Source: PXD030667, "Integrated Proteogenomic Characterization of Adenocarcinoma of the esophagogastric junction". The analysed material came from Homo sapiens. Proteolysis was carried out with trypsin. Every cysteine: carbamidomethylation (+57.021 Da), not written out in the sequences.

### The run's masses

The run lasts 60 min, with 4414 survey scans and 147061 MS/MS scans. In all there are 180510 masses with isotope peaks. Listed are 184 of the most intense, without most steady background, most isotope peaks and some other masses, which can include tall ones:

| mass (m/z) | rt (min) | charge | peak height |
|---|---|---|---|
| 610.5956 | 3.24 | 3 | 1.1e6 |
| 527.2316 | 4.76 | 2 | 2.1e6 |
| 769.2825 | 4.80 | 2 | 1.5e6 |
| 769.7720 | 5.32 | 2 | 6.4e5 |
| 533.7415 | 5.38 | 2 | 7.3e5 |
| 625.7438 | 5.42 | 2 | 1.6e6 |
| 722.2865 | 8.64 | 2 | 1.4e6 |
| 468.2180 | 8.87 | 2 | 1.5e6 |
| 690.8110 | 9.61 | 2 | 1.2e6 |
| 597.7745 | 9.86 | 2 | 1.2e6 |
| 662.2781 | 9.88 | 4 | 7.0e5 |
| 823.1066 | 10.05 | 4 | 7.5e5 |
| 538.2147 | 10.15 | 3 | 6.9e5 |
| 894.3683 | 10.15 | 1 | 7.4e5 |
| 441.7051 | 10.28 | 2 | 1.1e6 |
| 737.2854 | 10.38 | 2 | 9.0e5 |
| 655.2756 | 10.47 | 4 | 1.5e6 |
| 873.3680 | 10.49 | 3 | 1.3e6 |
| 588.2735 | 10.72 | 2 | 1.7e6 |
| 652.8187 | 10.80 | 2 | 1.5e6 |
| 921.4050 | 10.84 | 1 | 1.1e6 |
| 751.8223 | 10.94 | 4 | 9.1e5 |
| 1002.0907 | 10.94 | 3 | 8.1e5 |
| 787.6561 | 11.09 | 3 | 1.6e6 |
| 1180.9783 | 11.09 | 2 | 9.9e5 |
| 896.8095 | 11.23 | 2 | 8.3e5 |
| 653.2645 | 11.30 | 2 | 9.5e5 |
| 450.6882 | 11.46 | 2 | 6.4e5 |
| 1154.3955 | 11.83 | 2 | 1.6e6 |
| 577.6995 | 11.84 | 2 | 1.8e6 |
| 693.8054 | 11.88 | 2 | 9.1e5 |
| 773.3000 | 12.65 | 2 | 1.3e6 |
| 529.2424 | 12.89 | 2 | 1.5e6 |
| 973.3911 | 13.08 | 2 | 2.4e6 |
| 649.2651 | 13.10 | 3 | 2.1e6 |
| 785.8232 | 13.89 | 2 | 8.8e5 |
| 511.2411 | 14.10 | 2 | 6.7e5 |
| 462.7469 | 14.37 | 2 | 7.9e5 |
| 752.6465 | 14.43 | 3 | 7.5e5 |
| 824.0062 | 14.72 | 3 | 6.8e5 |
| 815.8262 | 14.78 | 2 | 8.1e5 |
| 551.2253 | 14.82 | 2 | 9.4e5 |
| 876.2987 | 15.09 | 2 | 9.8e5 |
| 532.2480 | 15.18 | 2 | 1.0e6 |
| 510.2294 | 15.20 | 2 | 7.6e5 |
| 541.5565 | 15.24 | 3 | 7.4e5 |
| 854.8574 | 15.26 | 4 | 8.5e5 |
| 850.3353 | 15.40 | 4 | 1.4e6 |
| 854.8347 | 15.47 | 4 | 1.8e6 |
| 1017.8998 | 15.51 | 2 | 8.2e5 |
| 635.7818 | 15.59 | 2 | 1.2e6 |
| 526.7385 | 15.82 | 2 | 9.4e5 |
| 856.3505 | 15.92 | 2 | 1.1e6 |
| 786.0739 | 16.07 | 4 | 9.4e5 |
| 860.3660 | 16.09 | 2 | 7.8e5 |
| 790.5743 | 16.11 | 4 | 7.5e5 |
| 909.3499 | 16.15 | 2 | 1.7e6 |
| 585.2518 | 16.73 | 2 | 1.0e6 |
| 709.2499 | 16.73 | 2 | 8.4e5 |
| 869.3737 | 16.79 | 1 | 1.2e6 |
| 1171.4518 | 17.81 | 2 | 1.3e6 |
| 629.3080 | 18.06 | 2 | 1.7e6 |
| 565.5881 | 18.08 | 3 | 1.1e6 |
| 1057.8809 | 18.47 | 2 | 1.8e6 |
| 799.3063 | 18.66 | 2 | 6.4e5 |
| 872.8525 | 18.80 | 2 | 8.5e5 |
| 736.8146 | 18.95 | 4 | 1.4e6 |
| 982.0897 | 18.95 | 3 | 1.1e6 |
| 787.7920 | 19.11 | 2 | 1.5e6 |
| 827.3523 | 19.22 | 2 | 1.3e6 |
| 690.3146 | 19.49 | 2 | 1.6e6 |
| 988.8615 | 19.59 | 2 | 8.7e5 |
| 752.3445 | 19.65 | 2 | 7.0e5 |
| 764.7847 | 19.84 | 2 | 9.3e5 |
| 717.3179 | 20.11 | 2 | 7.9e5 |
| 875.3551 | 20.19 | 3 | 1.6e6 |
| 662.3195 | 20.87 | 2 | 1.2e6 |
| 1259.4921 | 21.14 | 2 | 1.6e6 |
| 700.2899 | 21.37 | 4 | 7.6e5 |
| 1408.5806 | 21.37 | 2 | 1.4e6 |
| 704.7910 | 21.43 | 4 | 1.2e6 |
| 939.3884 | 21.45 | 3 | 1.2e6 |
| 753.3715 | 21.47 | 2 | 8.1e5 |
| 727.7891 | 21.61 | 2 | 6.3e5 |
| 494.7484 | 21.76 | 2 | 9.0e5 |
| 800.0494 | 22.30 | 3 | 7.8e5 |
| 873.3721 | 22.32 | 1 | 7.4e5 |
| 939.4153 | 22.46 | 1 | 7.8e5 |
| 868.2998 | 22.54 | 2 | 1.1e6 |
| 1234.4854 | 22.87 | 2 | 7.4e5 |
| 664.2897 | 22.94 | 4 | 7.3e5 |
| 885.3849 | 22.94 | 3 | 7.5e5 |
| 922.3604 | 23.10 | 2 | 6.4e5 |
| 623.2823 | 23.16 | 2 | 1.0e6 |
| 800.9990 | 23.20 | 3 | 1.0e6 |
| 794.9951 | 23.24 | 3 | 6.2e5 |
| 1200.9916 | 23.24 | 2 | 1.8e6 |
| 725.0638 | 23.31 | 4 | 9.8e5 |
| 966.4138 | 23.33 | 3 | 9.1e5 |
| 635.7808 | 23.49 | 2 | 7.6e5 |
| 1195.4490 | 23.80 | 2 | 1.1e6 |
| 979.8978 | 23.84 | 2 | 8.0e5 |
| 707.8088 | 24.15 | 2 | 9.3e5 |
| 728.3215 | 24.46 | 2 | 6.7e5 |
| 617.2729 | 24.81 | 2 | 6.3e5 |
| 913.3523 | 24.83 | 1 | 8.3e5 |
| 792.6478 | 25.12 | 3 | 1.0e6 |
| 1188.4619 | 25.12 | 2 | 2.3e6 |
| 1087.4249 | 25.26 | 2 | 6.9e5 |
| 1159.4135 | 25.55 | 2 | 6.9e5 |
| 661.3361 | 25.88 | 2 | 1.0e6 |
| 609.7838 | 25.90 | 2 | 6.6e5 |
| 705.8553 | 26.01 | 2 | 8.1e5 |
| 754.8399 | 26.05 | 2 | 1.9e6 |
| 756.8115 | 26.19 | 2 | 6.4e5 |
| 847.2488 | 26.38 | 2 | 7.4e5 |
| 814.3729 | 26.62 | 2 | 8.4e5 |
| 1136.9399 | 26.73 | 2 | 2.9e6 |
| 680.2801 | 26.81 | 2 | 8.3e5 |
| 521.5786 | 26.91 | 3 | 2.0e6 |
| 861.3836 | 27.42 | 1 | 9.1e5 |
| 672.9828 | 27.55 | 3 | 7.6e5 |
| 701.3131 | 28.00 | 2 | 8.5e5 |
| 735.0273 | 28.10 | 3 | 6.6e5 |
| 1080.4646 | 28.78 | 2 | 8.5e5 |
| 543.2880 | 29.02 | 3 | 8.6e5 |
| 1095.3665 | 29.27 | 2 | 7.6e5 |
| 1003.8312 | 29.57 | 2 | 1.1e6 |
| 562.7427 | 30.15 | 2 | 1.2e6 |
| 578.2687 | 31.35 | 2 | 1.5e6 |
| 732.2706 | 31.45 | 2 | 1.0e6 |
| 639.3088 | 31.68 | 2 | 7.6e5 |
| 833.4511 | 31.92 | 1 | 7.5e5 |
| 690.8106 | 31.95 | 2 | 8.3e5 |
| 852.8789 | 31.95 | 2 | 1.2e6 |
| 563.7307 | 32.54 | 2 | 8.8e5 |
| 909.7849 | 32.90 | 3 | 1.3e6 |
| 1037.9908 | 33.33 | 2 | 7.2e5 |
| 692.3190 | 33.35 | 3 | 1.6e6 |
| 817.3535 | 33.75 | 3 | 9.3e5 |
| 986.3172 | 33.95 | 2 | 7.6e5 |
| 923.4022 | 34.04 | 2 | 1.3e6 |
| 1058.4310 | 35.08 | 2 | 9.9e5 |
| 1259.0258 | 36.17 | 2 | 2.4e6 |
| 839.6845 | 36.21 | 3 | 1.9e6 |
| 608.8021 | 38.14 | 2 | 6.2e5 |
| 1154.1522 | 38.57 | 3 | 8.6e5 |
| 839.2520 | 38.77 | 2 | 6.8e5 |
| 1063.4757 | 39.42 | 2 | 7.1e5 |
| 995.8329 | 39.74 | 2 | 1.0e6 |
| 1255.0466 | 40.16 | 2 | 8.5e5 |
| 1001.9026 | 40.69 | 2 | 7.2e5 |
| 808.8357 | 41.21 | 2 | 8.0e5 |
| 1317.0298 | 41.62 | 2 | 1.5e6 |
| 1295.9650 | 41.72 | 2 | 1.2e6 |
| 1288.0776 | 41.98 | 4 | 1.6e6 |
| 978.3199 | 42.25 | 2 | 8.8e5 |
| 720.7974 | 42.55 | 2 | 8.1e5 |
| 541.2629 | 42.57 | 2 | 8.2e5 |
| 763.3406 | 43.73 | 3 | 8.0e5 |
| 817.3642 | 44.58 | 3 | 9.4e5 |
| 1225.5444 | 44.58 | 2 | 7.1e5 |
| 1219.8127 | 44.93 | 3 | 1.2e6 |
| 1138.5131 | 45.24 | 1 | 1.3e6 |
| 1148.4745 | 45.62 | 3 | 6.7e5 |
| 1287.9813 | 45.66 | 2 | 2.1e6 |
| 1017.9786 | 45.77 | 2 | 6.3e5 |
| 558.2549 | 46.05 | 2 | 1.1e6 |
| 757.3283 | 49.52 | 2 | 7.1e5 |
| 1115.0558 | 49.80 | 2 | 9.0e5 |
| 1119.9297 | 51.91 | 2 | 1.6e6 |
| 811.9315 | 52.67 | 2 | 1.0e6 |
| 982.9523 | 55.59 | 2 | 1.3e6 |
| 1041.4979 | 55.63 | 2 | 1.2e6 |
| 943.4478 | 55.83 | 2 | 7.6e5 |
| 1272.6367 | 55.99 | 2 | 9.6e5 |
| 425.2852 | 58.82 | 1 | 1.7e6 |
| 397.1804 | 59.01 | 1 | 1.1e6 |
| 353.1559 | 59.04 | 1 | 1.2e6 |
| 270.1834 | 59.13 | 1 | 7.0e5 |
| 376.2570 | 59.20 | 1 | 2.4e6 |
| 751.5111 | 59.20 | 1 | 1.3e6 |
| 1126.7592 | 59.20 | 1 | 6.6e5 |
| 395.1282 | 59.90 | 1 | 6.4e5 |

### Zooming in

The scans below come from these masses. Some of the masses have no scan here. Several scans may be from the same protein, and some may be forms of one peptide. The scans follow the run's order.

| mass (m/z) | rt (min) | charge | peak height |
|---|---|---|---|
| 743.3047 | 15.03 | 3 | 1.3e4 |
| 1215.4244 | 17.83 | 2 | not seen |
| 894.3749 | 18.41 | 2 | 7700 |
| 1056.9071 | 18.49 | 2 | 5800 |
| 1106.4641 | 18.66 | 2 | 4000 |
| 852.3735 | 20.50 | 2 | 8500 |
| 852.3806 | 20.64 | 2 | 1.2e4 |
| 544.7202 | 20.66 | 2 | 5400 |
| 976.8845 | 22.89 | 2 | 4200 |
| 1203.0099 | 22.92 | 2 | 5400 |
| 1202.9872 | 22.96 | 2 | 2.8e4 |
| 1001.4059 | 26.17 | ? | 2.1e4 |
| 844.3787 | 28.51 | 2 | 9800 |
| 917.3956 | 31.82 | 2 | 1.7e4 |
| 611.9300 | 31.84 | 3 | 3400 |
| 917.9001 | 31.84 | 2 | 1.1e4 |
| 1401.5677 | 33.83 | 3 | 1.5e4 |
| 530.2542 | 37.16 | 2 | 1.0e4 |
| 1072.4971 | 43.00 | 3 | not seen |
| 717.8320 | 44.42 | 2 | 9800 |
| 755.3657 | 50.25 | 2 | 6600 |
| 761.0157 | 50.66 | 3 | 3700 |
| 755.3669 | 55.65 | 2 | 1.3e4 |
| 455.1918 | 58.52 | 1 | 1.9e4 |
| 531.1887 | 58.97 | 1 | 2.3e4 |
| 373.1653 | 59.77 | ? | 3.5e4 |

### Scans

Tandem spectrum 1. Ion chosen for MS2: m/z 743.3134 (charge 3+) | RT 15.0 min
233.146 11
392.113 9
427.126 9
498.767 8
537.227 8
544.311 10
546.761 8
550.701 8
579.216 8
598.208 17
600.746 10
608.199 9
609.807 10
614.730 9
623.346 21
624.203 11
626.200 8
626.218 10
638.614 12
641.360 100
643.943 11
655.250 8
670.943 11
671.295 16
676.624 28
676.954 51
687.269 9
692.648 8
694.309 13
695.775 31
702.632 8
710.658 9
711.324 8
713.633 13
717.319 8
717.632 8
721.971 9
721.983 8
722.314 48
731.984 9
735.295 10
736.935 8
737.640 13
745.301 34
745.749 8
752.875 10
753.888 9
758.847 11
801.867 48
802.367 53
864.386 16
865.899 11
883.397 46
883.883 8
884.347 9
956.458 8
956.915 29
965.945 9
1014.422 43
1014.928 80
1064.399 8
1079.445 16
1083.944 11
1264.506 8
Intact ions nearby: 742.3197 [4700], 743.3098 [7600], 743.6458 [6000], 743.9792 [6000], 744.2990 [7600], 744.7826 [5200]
Fragment assignments: y6 at 641.360, y18++ M+1 at 1014.928, y15++ M+1 at 802.367, y18+++ M+1 at 676.954, y15++ at 801.867, y16++ at 883.397, y18++ at 1014.422, b14-H3PO4++ at 745.301, y17++ at 956.915, y18+++ at 676.624, y6-H2O at 623.346, precursor-NH3+++ at 737.640, y5 at 544.311, y15-H3PO4++ at 752.875, y12-H3PO4++ at 609.807, b5 at 626.218, EDM[+15.9949] internal at 392.113, b5-H2O at 608.199, precursor-H3PO4+++ at 710.658, b11 at 1264.506, y10++ at 546.761, precursor-CH4SO+++ at 721.983
Sequence: AEDM[+15.9949]YSAQSHQAAT[+79.9663]PPKDGK
Estimated confidence: strong, 85%
Source protein: G-protein coupled receptor family C group 5 member C (GPRC5C, Q9NQ84)

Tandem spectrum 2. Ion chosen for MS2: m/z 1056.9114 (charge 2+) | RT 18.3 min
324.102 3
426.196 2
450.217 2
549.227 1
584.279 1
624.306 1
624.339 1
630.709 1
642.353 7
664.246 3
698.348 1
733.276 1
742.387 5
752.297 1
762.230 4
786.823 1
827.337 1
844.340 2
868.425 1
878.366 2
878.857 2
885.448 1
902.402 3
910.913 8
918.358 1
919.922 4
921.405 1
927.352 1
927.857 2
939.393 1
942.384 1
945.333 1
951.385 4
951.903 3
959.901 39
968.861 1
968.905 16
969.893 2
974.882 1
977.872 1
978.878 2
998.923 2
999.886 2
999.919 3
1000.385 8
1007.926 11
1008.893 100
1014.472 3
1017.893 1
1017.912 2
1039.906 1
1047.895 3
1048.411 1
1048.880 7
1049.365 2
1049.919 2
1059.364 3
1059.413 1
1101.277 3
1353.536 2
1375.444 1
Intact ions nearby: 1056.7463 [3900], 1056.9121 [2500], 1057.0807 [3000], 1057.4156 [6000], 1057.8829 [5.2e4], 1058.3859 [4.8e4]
Fragment assignments: precursor-H3PO4++ at 1007.926, precursor-H2O++ at 1047.895, y17-H3PO4++ at 878.366, y17++ M+1 at 927.857, y4 at 450.217, b5-H3PO4 at 426.196, precursor-NH3++ at 1048.411, y17-H2O++ at 918.358, y15-NH3++ at 786.823, y18-H2O++ at 968.861, y18++ at 977.872, y17++ at 927.352
Sequence: SATPS[+79.9663]PSSSVHEDEGDDTSK
Estimated confidence: very weak, 25%
Not ruled out: SATPSPSSS[+79.9663]VHEDEGDDTSK (very weak, 15%); SATPSPSS[+79.9663]SVHEDEGDDTSK (very weak, 10%); SATPSPS[+79.9663]SSVHEDEGDDTSK (very weak, 5%)
The site of the modification is ambiguous.
Source protein: Thymocyte selection-associated high mobility group box protein TOX (TOX, O94900), if the peptide is right

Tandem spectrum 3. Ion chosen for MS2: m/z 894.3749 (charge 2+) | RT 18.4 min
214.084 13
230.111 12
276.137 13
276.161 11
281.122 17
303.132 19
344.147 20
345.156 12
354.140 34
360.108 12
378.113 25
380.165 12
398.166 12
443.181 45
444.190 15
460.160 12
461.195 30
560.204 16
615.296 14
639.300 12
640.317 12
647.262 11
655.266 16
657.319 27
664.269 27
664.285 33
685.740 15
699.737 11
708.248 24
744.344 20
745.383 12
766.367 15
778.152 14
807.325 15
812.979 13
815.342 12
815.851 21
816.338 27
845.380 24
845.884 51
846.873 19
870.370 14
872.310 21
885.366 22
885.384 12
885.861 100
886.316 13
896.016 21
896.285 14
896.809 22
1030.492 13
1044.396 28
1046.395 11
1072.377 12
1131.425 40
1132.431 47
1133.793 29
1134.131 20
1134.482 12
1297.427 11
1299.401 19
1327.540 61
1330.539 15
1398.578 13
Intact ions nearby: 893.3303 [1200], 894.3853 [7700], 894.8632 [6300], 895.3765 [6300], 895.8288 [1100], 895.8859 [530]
Fragment assignments: precursor-NH3++ at 885.861, y12 at 1327.540, y10 M+1 at 1132.431, b6-H2O at 443.181, y10 at 1131.425, y12++ at 664.285, b6 at 461.195, y9 at 1044.396, b8 at 657.319, precursor-H3PO4++ at 845.380, precursor-H2O++ at 885.366, y16++ M+1 at 815.851, y7 at 872.310, b9 at 744.344, b4 at 303.132, y12-H2O++ at 655.266, y16-H3PO4++ at 766.367, y12-H3PO4++ at 615.296, b12 at 1030.492, y13 at 1398.578, b8-H2O at 639.300, y16++ at 815.342
Sequence: SAGSSAPVSTANST[+79.9663]EDAR
Estimated confidence: very weak, 30%
Not ruled out: SAGSSAPVSTANS[+79.9663]TEDAR (very weak, 30%)
The site of the modification is ambiguous.
Source protein: Raftlin (RFTN1, Q14699), if the peptide is right

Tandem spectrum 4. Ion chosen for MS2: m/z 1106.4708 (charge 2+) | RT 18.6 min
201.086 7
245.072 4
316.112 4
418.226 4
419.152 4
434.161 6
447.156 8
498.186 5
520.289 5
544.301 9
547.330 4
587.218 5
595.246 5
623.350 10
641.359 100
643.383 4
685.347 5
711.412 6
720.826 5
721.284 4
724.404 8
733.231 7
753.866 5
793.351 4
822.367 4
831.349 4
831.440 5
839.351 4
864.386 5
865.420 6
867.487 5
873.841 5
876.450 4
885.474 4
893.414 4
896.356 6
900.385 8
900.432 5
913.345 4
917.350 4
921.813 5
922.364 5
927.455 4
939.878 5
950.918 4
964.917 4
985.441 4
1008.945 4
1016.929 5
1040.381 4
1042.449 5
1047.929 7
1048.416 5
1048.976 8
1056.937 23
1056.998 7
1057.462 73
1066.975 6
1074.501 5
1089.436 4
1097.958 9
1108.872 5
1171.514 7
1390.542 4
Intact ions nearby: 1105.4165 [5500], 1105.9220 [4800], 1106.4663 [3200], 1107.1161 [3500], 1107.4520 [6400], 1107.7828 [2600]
Fragment assignments: y6 at 641.359, precursor-H3PO4++ at 1057.462, y6-H2O at 623.350, y5 at 544.301, precursor-NH3++ at 1097.958, y7-H3PO4 at 724.404, b4 at 447.156, b2 at 201.086, b8 at 896.356, y10-H2O at 1074.501, y15-NH3++ at 793.351, y7 at 822.367, b13 at 1390.542, y8 at 893.414, b3 at 316.112
Sequence: AEDMYSAQSHQAAT[+79.9663]PPKDGK
Estimated confidence: strong, 90%
Source protein: G-protein coupled receptor family C group 5 member C (GPRC5C, Q9NQ84)

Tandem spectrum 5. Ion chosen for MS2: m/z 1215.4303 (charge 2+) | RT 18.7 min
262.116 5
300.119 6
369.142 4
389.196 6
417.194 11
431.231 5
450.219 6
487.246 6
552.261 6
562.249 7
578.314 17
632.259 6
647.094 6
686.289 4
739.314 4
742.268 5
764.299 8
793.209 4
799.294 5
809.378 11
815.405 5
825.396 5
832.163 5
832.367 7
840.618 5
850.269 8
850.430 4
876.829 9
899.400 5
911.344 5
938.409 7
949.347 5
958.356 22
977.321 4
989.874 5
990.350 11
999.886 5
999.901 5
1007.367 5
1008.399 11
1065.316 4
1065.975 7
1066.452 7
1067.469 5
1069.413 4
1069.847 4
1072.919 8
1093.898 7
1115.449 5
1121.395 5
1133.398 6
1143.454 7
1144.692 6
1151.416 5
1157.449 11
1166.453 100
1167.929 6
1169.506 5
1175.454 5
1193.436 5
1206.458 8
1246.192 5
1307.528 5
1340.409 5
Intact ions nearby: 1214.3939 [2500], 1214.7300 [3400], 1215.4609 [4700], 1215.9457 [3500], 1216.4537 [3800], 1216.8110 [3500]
Fragment assignments: precursor-H3PO4++ at 1166.453, y16-H3PO4++ at 958.356, y5 at 578.314, b4 at 417.194, b9-H3PO4 at 1008.399, y15-H3PO4++ at 876.829, precursor-H2O++ at 1206.458, b7-H3PO4 at 764.299, b5-H2O at 562.249, y9 at 1066.452, y4 at 450.219, b3-H2O at 300.119, b19-H2O++ at 1133.398, y18++ at 1121.395, y16++ at 1007.367, y11-NH3 at 1307.528, b8 at 977.321
Sequence: TSEVYS[+79.9663]DDEEEEEDDKSSEK
Estimated confidence: strong, 90%
Source protein: RNA polymerase-associated protein RTF1 homolog (RTF1, Q92541)

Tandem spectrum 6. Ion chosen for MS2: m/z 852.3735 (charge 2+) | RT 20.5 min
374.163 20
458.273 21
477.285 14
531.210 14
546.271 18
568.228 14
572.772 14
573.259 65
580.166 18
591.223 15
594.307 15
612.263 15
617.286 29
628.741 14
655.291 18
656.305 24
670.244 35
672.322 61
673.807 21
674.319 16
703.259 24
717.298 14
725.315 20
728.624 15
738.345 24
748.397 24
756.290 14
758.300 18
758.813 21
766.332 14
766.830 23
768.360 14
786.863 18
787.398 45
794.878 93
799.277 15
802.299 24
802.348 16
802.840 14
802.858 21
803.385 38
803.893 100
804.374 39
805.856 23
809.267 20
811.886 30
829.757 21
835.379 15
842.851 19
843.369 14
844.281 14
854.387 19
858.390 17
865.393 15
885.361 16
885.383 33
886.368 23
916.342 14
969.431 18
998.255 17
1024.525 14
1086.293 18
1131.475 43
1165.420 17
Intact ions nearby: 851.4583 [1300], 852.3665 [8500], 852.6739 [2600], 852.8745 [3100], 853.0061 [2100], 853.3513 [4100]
Fragment assignments: b6 at 573.259, b7 at 672.322, y8-H3PO4 at 787.398, y10 at 1131.475, precursor-H3PO4++ at 803.385, y8 at 885.383, y14++ M+1 at 766.830, y4-H3PO4 at 458.273, TANS internal at 374.163, b7-NH3 at 655.291, b9-H2O at 858.390, b8-NH3 at 802.348, precursor-H2O++ at 843.369, y14++ at 766.332
Sequence: ATANSQVM[+15.9949]GSANS[+79.9663]TLR
Estimated confidence: weak, 55%
Not ruled out: ATANSQVM[+15.9949]GSANST[+79.9663]LR (very weak, 20%); ATANSQVM[+15.9949]GS[+79.9663]ANSTLR (very weak, 15%)
The site of the modification is ambiguous.
Source protein: G-protein coupled receptor family C group 5 member C (GPRC5C, Q9NQ84)

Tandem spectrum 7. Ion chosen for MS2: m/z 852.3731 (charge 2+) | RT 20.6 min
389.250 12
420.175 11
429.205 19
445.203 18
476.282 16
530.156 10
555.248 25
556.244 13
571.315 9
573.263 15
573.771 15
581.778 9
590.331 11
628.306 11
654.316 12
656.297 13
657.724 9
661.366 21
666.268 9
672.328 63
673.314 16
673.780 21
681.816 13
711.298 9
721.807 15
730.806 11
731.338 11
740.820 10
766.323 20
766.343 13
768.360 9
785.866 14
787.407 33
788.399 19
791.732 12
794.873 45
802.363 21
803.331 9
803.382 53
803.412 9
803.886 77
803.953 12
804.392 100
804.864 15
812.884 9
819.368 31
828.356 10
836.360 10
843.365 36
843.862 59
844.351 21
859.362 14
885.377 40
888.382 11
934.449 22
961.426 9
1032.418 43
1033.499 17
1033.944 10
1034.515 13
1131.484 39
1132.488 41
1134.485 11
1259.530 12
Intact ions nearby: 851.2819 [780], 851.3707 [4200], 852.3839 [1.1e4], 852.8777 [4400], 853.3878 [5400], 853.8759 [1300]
Fragment assignments: precursor-H3PO4++ M+2 at 804.392, precursor-H3PO4++ M+1 at 803.886, b7 at 672.328, precursor-NH3++ at 843.862, precursor-H3PO4++ at 803.382, y9 at 1032.418, y10 M+1 at 1132.488, y8 at 885.377, y10 at 1131.484, precursor-H2O++ at 843.365, y8-H3PO4 at 787.407, b8 at 819.368, b6-H2O at 555.248, y9-H3PO4 at 934.449, y6 at 661.366, y12++ at 673.780, y14++ at 766.323, NSQV internal at 429.205, b5 at 445.203, y10-H3PO4 at 1033.499, y4 at 476.282, b6 at 573.263, y13-H2O++ at 721.807, b9-NH3 at 859.362, y13-H3PO4++ at 681.816, b6-NH3 at 556.244, y11 at 1259.530, b7-H2O at 654.316, y3 at 389.250, y13++ at 730.806, y5 at 590.331, y7 at 828.356
Sequence: ATANSQVM[+15.9949]GS[+79.9663]ANSTLR
Estimated confidence: very strong, 98%
Source protein: G-protein coupled receptor family C group 5 member C (GPRC5C, Q9NQ84)

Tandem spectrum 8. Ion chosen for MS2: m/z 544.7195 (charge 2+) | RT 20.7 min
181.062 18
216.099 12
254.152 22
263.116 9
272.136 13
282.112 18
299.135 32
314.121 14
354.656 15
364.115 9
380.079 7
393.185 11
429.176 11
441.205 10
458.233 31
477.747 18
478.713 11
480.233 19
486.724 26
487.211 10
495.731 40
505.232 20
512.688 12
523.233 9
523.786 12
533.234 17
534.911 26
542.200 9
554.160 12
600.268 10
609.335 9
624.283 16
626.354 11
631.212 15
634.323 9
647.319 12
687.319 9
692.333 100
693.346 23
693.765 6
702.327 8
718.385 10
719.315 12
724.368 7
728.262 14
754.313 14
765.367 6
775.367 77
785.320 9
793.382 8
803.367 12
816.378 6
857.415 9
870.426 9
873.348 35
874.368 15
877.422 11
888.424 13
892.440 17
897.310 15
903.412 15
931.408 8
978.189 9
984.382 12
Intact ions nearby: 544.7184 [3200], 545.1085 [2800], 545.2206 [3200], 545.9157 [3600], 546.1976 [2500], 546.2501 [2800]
Fragment assignments: y6 at 692.333, y7-H3PO4 at 775.367, precursor-H3PO4++ at 495.731, y7 at 873.348, b3-H3PO4 at 299.135, y4 at 458.233, b5-H3PO4 at 533.234, b8-NH3 at 897.310, b5 at 631.212, b6 at 728.262, y8-NH3 at 984.382, b2 at 216.099, y4-NH3 at 441.205, b3-NH3 at 380.079
Sequence: SQT[+79.9663]FSPGER
Estimated confidence: strong, 95%
Source protein: Protein WWC2 (WWC2, Q6AWC2)

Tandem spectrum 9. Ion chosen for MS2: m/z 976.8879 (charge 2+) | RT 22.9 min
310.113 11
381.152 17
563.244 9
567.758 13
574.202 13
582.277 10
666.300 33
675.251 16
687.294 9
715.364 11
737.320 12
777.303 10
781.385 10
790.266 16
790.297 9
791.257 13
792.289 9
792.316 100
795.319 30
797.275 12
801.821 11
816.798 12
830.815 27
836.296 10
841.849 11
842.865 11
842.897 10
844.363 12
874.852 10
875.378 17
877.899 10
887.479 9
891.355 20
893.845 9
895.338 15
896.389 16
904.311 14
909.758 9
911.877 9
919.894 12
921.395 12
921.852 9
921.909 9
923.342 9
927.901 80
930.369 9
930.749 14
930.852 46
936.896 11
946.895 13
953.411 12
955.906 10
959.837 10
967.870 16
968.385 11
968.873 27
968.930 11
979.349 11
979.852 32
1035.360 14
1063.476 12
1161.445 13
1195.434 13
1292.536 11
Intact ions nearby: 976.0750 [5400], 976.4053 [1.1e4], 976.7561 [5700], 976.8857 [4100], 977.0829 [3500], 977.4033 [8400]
Fragment assignments: y8 at 792.316, precursor-H3PO4++ at 927.901, b17-H3PO4++ at 875.378, b4 at 381.152, b7 at 790.266, precursor-H2O++ at 967.870, b8 at 904.311, b10 at 1161.445, b10-H3PO4 at 1063.476, b16++ at 844.363, precursor-NH3++ at 968.385, b3 at 310.113, y12 at 1292.536
Sequence: GDHAS[+79.9663]LENEKPGTGDVCS
Estimated confidence: strong, 85%
Source protein: Raftlin (RFTN1, Q14699)

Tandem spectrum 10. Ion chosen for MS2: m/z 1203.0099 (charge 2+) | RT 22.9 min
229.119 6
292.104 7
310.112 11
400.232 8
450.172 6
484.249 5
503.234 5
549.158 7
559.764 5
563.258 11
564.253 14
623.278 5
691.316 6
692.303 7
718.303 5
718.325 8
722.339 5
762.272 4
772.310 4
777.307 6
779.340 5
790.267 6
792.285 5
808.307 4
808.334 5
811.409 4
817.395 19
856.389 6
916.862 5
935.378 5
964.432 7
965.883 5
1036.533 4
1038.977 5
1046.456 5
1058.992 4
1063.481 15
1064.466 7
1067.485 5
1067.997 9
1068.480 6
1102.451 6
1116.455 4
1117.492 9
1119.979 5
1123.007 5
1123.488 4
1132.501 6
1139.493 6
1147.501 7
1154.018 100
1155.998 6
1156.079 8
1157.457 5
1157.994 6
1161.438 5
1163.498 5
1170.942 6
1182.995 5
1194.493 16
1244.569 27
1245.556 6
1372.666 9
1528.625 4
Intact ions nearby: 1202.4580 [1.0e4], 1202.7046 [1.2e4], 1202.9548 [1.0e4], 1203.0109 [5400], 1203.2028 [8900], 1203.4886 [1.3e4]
Against scan 9, the neutral mass is about 452.24 Da heavier. The peaks in common include that scan's b3, b7 and b10. Moved by the same mass: scan 9's y8 to 1244.569 (y13 here).
Fragment assignments: precursor-H3PO4++ at 1154.018, y13 at 1244.569, y8 at 817.395, precursor-NH3++ at 1194.493, b10-H3PO4 at 1063.481, b6-H3PO4 at 563.258, b3 at 310.112, y21-H3PO4++ at 1067.997, y14 at 1372.666, y4 at 400.232, y7 at 718.325, b7-H3PO4 at 692.303, y12 at 1147.501, b3-H2O at 292.104, b5-H3PO4 at 450.172, b7 at 790.267, b10 at 1161.438, b9-H3PO4 at 935.378, a7 at 762.272
Sequence: GDHAS[+79.9663]LENEKPGTGDVCSAPAGR
Estimated confidence: very strong, 99%
Source protein: Raftlin (RFTN1, Q14699)

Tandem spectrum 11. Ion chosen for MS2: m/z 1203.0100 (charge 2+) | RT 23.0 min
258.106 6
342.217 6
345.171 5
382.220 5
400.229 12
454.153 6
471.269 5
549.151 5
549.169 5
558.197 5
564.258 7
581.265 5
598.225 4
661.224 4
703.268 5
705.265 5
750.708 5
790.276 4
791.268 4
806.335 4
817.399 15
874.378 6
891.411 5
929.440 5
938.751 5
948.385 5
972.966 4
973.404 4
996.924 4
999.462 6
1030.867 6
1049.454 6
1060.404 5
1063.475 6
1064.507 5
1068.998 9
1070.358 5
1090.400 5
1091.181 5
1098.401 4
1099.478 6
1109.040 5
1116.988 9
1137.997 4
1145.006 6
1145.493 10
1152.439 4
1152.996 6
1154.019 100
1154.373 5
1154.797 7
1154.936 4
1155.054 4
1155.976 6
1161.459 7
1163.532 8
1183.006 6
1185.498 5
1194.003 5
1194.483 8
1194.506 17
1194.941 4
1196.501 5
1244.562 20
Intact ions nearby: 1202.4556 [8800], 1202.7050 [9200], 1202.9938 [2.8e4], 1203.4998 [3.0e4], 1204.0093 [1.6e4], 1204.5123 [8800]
Same precursor as scan 10 and at about the same time. The peaks in common include that scan's b7, b10, y4, y8 and y13.
Fragment assignments: precursor-H3PO4++ at 1154.019, y13 at 1244.562, precursor-NH3++ at 1194.506, y8 at 817.399, y4 at 400.229, y21++ at 1116.988, b10 at 1161.459, y20-H3PO4++ at 999.462, b10-H3PO4 at 1063.475, y18++ at 929.440, y4-H2O at 382.220, y5 at 471.269, precursor-H2O++ at 1194.003, b6 at 661.224, b8-H3PO4 at 806.335, b7 at 790.276
Sequence: GDHAS[+79.9663]LENEKPGTGDVCSAPAGR
Estimated confidence: strong, 90%
Source protein: Raftlin (RFTN1, Q14699)

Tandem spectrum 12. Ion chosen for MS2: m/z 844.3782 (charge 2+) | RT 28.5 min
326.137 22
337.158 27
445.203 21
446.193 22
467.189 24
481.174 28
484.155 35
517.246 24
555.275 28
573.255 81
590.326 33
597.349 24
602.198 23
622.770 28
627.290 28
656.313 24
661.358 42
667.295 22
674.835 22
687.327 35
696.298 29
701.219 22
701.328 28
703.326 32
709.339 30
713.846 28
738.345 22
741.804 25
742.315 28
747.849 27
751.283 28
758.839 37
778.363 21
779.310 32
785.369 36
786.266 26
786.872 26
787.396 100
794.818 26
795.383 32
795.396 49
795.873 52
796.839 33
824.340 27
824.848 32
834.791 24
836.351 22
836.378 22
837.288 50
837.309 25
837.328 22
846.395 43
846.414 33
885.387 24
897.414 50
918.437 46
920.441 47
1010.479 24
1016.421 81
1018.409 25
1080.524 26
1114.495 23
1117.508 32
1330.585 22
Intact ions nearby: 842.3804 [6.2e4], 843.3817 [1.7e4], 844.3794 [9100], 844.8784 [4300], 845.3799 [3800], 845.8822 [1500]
Against scan 7, this peptide measures about 15.99 Da lighter. The peaks in common include scan 7's b5, b6, y5, y6 and y8. Shifted by that mass: that scan's y9 to 1016.421.
Fragment assignments: y8-H3PO4 at 787.396, b6 at 573.255, y9 at 1016.421, y9-H3PO4 at 918.437, y6 at 661.358, b8-H2O at 785.369, y5 at 590.326, precursor-H3PO4++ at 795.383, y14-H3PO4++ at 709.339, y8 at 885.387, b12-H3PO4 at 1114.495, y12 at 1330.585, b5 at 445.203
Sequence: ATANSQVMGS[+79.9663]ANSTLR
Estimated confidence: very strong, 98%
Source protein: G-protein coupled receptor family C group 5 member C (GPRC5C, Q9NQ84)

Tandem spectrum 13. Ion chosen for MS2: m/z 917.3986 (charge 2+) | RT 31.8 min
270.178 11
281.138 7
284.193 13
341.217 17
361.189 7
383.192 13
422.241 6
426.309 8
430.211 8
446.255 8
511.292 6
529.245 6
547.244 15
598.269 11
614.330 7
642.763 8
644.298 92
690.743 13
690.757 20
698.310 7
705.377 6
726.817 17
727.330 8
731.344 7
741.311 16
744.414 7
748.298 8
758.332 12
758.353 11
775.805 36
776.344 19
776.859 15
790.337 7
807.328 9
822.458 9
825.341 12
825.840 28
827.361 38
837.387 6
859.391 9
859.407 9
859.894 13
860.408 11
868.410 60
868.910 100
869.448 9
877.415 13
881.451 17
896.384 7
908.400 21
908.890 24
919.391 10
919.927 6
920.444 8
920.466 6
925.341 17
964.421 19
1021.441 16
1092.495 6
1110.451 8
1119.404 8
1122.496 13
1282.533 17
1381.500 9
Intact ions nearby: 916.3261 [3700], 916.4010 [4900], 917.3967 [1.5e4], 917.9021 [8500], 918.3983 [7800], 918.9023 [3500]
Fragment assignments: precursor-H3PO4++ M+1 at 868.910, y6 at 644.298, precursor-H3PO4++ at 868.410, y8-H3PO4 at 827.361, y14++ at 775.805, precursor-NH3++ at 908.890, precursor-H2O++ at 908.400, y12++ at 690.757, y9-H3PO4 at 964.421, y15-H3PO4++ at 776.344, y14-H3PO4++ at 726.817, y8 at 925.341, b4 at 341.217, y12-H3PO4 at 1282.533, y10-H3PO4 at 1021.441, y7-NH3 at 741.311, y5 at 547.244, b3 at 284.193, y11-H3PO4 at 1122.496, y15++ at 825.341, y7 at 758.353, LVG internal at 270.178, VGIC internal at 430.211, y10 at 1119.404, b6 at 614.330, y3 at 361.189, y13-H3PO4++ at 698.310, y5-H2O at 529.245
Sequence: ALVGICTGHS[+79.9663]NPGEDAR
Estimated confidence: very strong, 99%
Source protein: Raftlin (RFTN1, Q14699)

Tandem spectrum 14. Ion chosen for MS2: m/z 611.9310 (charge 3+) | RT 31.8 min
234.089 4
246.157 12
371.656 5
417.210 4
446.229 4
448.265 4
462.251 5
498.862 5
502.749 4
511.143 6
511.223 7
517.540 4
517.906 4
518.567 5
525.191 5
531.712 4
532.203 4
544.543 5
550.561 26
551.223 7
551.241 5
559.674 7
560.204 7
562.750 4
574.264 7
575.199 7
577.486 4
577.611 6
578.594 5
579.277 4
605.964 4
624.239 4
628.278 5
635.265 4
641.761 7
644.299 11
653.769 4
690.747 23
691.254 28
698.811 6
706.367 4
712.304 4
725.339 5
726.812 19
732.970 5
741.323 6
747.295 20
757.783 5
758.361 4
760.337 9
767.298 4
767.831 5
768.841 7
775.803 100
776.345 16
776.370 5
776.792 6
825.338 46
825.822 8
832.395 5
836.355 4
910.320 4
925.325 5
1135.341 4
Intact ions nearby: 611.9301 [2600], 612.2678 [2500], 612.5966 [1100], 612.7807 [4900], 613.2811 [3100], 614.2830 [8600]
Same neutral mass as scan 13, in a different charge state and at about the same time. The peaks in common include scan 13's y6, y8, y12++, y14++ and y15++.
Fragment assignments: y14++ at 775.803, y15++ at 825.338, y12++ M+1 at 691.254, y15+++ at 550.561, y12++ at 690.747, y13++ at 747.295, y14-H3PO4++ at 726.812, y15-H3PO4++ at 776.345, y2 at 246.157, y6 at 644.299, y12-H3PO4++ at 641.761, y10-H3PO4++ at 511.223, y10++ at 560.204, y7-NH3 at 741.323, y8 at 925.325, precursor-H3PO4+++ at 579.277, y14-NH3++ at 767.298, y14+++ at 517.540, b9-H2O++ at 446.229, b12-H2O++ at 635.265, y9++ at 531.712
Sequence: ALVGICTGHS[+79.9663]NPGEDAR
Estimated confidence: very strong, 98%
Source protein: Raftlin (RFTN1, Q14699)

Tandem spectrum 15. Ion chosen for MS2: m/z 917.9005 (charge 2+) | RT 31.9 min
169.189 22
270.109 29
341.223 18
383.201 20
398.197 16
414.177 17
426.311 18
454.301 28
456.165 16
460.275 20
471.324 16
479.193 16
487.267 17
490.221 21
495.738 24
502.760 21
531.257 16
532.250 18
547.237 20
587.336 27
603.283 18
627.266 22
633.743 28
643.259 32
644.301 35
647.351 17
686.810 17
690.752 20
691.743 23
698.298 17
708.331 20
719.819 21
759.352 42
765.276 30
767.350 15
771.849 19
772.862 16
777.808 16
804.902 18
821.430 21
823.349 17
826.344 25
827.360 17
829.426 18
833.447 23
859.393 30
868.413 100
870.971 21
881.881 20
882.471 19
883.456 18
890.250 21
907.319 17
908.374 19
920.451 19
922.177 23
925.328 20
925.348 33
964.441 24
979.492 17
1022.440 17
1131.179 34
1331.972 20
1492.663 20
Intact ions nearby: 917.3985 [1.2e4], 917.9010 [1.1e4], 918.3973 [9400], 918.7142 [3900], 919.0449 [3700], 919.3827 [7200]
Fragment assignments: precursor-H3PO4++ at 868.413, y6 at 644.301, y8 at 925.348, b5 at 454.301, y9-H3PO4 at 964.441, y6-NH3 at 627.266, y4 at 490.221, y5 at 547.237, y16++ at 881.881, y12++ at 690.752, b4 at 341.223, y13-H3PO4++ at 698.298, y8-H3PO4 at 827.360, y8-H2O at 907.319, CTGH internal at 456.165
Sequence: ALVGICTGHS[+79.9663]NPGEDAR as its M+1 isotope
Estimated confidence: weak, 40%
Source protein: Raftlin (RFTN1, Q14699), if the peptide is right

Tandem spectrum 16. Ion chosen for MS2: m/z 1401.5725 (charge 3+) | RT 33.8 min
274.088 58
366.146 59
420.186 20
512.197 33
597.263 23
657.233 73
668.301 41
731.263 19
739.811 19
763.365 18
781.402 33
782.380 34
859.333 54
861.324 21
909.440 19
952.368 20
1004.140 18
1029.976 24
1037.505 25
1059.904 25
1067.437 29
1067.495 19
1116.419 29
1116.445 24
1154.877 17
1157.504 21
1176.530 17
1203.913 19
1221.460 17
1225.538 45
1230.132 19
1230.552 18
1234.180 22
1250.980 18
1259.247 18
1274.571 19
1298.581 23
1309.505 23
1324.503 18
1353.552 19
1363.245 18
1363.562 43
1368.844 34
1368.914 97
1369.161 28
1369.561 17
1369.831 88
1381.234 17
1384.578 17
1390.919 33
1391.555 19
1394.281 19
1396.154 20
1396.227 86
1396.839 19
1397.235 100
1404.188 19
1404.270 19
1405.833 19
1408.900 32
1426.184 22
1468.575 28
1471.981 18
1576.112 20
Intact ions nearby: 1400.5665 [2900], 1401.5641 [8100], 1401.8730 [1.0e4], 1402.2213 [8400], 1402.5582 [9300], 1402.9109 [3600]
Fragment assignments: precursor-H3PO4+++ at 1368.914, b6 at 668.301, y21-H3PO4++ at 1067.437, b9 at 1037.505, b5 at 597.263, y13++ at 739.811, b8 at 909.440, y25++ at 1324.503, b7-H2O at 763.365
Sequence: FTGYQAIQQQSSSETEGEGGNTADAS[+79.9663]SEEEGDRVEEDGK
Estimated confidence: very weak, 30%
Not ruled out: FTGYQAIQQQSSSETEGEGGNTADASS[+79.9663]EEEGDRVEEDGK (very weak, 15%); FTGYQAIQQQSSSETEGEGGNT[+79.9663]ADASSEEEGDRVEEDGK (very weak, 15%)
The site of the modification is ambiguous.
Source protein: Hepatoma-derived growth factor-related protein 3 (HDGFL3, Q9Y3E1), if the peptide is right

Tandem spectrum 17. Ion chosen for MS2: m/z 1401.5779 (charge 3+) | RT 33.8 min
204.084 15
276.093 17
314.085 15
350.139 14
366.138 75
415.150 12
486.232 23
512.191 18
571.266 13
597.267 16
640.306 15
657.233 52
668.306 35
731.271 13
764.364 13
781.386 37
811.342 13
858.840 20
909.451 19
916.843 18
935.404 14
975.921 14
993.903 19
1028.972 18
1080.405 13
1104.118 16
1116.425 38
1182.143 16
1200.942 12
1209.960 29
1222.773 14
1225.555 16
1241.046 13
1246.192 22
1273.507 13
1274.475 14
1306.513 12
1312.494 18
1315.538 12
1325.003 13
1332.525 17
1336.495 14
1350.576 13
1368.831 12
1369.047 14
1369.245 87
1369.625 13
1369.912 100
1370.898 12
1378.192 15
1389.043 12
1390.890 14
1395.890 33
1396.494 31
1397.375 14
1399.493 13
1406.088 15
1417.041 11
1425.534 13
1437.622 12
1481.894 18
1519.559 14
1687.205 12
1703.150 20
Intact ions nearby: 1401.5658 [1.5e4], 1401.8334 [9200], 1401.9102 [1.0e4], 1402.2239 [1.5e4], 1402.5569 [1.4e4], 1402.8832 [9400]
Fragment assignments: y21++ at 1116.425, b7 at 781.386, b6 at 668.306, precursor-NH3+++ at 1395.890, y32-NH3++ at 1703.150, y15++ at 858.840, b8 at 909.451, b5 at 597.267, a6 at 640.306, y29++ at 1519.559, b7-NH3 at 764.364, y23-NH3++ at 1200.942, y26++ at 1389.043
Sequence: FTGYQAIQQQSSSETEGEGGNTADASS[+79.9663]EEEGDRVEEDGK
Estimated confidence: very weak, 30%
Not ruled out: FTGYQAIQQQSSSETEGEGGNTADAS[+79.9663]SEEEGDRVEEDGK (very weak, 25%)
The site of the modification is ambiguous.
Source protein: Hepatoma-derived growth factor-related protein 3 (HDGFL3, Q9Y3E1), if the peptide is right

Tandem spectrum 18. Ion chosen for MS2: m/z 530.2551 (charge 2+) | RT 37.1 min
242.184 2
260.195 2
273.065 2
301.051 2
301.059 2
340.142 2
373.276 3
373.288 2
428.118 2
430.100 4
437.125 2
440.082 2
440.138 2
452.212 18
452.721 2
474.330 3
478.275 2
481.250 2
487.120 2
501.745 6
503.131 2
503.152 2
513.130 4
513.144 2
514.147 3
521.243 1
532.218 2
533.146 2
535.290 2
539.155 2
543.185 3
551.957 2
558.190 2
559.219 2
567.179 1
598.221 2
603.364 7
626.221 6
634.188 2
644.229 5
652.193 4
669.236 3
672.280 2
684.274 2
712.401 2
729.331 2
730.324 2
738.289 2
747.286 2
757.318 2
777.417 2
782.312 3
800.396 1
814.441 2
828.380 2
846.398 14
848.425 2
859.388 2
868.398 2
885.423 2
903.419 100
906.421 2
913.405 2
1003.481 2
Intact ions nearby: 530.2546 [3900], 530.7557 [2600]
Fragment assignments: y7 at 903.419, y7++ at 452.212, y6 at 846.398, y5 at 603.364, y8++ at 501.745, GY[+79.9663]E internal at 430.100, y4 at 474.330, y3 at 373.276, b7-H2O at 782.312, y2 at 260.195, y6-H2O at 828.380, y2-H2O at 242.184, b8 at 913.405, GY[+79.9663] internal at 301.059, precursor-H2O++ at 521.243
Sequence: GVGY[+79.9663]ETILK
Estimated confidence: very strong, 99%
Source protein: G-protein coupled receptor family C group 5 member C (GPRC5C, Q9NQ84)

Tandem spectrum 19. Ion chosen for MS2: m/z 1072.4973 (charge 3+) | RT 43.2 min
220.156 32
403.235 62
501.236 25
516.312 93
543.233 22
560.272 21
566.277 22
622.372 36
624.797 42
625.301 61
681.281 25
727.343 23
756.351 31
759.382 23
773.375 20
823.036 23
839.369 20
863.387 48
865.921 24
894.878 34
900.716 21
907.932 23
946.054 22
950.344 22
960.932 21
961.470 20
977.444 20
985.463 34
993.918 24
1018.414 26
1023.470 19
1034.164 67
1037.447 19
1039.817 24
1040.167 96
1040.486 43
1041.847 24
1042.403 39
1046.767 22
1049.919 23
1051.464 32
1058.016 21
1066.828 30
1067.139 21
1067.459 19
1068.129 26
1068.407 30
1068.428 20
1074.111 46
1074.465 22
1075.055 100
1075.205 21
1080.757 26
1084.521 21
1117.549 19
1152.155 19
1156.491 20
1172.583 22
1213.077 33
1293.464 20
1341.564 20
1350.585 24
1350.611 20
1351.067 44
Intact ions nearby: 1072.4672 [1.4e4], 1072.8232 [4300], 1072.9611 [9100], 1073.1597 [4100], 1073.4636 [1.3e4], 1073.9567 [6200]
Fragment assignments: b5 at 516.312, b4 at 403.235, y8 at 863.387, y10 at 1051.464, precursor-NH3+++ at 1066.828, precursor-H3PO4+++ at 1039.817, y26++ at 1350.585, y20++ at 960.932, y26-H2O++ at 1341.564, y23++ at 1156.491, y30+++ at 1023.470
Sequence: FVGVIPQYHSS[+79.9663]VNSAGSSAPVSTANSTEDAR
Estimated confidence: very weak, 15%
Not ruled out: FVGVIPQYHSSVNSAGSS[+79.9663]APVSTANSTEDAR (very weak, 15%); FVGVIPQYHS[+79.9663]SVNSAGSSAPVSTANSTEDAR (very weak, 10%); FVGVIPQY[+79.9663]HSSVNSAGSSAPVSTANSTEDAR (very weak, 10%)
The site of the modification is ambiguous.
Source protein: Raftlin (RFTN1, Q14699), if the peptide is right

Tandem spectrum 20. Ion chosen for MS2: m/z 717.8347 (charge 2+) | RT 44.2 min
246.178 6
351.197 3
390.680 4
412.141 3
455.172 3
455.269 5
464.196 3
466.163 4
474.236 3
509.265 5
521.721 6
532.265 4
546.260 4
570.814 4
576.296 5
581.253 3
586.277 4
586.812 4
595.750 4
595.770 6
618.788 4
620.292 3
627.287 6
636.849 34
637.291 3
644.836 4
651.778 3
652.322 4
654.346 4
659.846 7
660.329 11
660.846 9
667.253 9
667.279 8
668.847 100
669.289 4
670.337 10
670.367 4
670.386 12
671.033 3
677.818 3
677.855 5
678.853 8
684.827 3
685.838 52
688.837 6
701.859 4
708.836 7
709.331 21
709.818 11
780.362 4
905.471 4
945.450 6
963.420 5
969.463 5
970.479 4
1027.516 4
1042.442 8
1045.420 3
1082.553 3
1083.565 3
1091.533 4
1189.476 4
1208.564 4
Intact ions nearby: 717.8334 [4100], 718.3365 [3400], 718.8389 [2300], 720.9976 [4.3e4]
Fragment assignments: precursor-H3PO4++ at 668.847, precursor-CH4SO++ at 685.838, precursor-NH3++ at 709.331, b9 at 1042.442, b6 at 667.279, precursor-H2O++ at 708.836, b9++ at 521.721, y2 at 246.178, b5-H3PO4 at 455.269, y10-H3PO4++ at 576.296, y8 at 969.463, b7++ at 390.680, b7 at 780.362, b10-H3PO4++ at 546.260, b10-H3PO4 at 1091.533, y8-CH4SO at 905.471, b10 at 1189.476, y9 M+1 at 1083.565, b8++ at 464.196, y5-H2O at 637.291, y9 at 1082.553
Sequence: KGS[+79.9663]LSNLM[+15.9949]DFVK
Estimated confidence: very strong, 98%
Source protein: Cytosolic phospholipase A2 gamma (PLA2G4C, Q9UP65)

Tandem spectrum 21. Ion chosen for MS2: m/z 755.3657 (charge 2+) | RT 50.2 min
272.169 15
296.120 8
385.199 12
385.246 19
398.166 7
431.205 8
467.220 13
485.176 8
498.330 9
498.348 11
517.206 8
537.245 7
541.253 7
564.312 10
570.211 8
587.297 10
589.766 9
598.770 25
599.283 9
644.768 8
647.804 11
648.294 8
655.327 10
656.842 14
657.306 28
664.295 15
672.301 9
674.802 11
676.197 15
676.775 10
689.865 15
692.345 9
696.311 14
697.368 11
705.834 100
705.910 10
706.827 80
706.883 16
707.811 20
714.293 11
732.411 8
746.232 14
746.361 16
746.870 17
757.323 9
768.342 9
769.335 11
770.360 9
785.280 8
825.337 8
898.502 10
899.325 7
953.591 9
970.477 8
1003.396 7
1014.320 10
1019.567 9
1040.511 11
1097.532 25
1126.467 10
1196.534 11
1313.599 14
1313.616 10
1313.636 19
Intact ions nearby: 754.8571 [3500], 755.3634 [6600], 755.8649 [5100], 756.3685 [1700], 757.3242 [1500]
Fragment assignments: y12++ at 705.834, y11++ at 657.306, y9 at 1097.532, precursor-H2O++ at 746.361, y2 at 272.169, y8 at 1040.511, y11 at 1313.616, y4 at 498.330, y11-H2O++ at 648.294, b6 at 541.253, b8 at 899.325
Sequence: VPSEGAY[+79.9663]DIILPR
Estimated confidence: very strong, 99%
Source protein: G-protein coupled receptor family C group 5 member C (GPRC5C, Q9NQ84)

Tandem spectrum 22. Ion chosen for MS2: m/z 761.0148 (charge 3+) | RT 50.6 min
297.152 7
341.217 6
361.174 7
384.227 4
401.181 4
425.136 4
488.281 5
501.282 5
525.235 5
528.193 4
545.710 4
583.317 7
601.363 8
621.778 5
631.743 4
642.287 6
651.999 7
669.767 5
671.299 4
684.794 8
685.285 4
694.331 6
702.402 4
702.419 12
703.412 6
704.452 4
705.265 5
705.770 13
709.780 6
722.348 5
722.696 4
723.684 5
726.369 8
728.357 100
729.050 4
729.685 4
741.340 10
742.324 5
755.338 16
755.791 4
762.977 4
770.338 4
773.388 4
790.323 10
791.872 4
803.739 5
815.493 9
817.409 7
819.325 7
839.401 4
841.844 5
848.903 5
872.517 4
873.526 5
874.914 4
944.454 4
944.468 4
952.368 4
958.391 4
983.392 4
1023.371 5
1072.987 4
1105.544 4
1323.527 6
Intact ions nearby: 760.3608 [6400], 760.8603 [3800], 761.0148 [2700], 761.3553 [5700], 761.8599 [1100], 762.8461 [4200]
Fragment assignments: no assignments
Sequence: none found

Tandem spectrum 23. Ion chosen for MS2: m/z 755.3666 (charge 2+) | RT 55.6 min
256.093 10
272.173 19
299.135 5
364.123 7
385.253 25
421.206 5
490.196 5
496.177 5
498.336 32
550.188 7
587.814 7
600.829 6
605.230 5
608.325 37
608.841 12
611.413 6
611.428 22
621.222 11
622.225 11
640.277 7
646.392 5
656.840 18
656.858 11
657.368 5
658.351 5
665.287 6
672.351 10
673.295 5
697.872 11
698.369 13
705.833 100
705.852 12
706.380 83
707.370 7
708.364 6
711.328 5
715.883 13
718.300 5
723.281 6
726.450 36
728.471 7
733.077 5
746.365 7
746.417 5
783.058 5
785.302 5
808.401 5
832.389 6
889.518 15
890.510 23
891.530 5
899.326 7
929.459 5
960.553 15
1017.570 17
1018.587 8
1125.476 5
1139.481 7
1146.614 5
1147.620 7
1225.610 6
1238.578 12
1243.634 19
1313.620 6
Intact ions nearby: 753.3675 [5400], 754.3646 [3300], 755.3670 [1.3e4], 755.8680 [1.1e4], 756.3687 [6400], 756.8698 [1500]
Same precursor as scan 21, but 5 min later. A modification may sit on another residue here, which would move the fragments between the two sites. Recurring here: that scan's b8, y2, y4, y11 and y12++.
Fragment assignments: y12++ at 705.833, precursor-H3PO4++ at 706.380, y11-H3PO4++ at 608.325, y6 at 726.450, y4 at 498.336, y3 at 385.253, y5 at 611.428, y2 at 272.173, y12-H3PO4++ at 656.840, y9 at 1017.570, y8 at 960.553, y7 at 889.518, b11 at 1238.578, b6 at 621.222, b8 at 899.326, b5 at 550.188, b3 at 364.123, precursor-H2O++ at 746.365, y11 at 1313.620, b10 at 1125.476, y10 at 1146.614
Sequence: VPS[+79.9663]EGAYDIILPR
Estimated confidence: very strong, 99%
Source protein: G-protein coupled receptor family C group 5 member C (GPRC5C, Q9NQ84)

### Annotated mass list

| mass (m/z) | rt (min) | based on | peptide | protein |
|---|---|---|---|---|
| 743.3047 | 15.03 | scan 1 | AEDM[+15.9949]YSAQSHQAAT[+79.9663]PPKDGK | GPRC5C |
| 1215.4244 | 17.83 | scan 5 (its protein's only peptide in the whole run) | TSEVYS[+79.9663]DDEEEEEDDKSSEK | RTF1 (rests on one peptide) |
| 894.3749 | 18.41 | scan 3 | SAGSSAPVSTANST[+79.9663]EDAR (only a guess) | RFTN1, if the peptide is right |
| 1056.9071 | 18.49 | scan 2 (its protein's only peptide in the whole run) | SATPS[+79.9663]PSSSVHEDEGDDTSK (only a guess) | TOX, if the peptide is right (rests on one peptide) |
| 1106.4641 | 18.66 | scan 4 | AEDMYSAQSHQAAT[+79.9663]PPKDGK | GPRC5C |
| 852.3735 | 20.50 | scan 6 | ATANSQVM[+15.9949]GSANS[+79.9663]TLR (site uncertain) | GPRC5C |
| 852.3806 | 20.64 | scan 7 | ATANSQVM[+15.9949]GS[+79.9663]ANSTLR | GPRC5C |
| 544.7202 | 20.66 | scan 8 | SQT[+79.9663]FSPGER | WWC2 |
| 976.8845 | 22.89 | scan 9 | GDHAS[+79.9663]LENEKPGTGDVCS | RFTN1 |
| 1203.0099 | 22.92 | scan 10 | GDHAS[+79.9663]LENEKPGTGDVCSAPAGR | RFTN1 |
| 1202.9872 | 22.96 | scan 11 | GDHAS[+79.9663]LENEKPGTGDVCSAPAGR | RFTN1 |
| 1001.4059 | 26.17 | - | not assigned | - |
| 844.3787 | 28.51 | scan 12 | ATANSQVMGS[+79.9663]ANSTLR | GPRC5C |
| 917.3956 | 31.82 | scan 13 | ALVGICTGHS[+79.9663]NPGEDAR | RFTN1 |
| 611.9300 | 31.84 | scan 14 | ALVGICTGHS[+79.9663]NPGEDAR | RFTN1 |
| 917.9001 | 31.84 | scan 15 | ALVGICTGHS[+79.9663]NPGEDAR as its M+1 isotope (only a guess) | RFTN1, if the peptide is right |
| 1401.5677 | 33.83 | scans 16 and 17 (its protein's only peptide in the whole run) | FTGYQAIQQQSSSETEGEGGNTADASS[+79.9663]EEEGDRVEEDGK (only a guess) | HDGFL3, if the peptide is right (rests on one peptide) |
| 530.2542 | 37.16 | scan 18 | GVGY[+79.9663]ETILK | GPRC5C |
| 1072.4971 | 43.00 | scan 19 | FVGVIPQYHSS[+79.9663]VNSAGSSAPVSTANSTEDAR (only a guess) | RFTN1, if the peptide is right |
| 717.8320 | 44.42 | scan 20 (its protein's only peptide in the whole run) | KGS[+79.9663]LSNLM[+15.9949]DFVK | PLA2G4C (rests on one peptide) |
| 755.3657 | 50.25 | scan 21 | VPSEGAY[+79.9663]DIILPR | GPRC5C |
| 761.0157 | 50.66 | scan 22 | not assigned | - |
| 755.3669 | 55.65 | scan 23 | VPS[+79.9663]EGAYDIILPR | GPRC5C |
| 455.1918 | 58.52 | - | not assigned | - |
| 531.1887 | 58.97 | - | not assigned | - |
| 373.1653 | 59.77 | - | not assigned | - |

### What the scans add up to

- Scans 1, 4, 6, 7, 12, 18, 21 and 23: 4 peptides of G-protein coupled receptor family C group 5 member C (GPRC5C, Q9NQ84). These scans cover residues 321-329 and 381-429 of its 441 residues.
- Scans 9, 10, 11, 13 and 14: 3 peptides of Raftlin (RFTN1, Q14699). These scans cover residues 195-217 and 546-562 of its 578 residues. Scans 3, 15 and 19 may belong here too.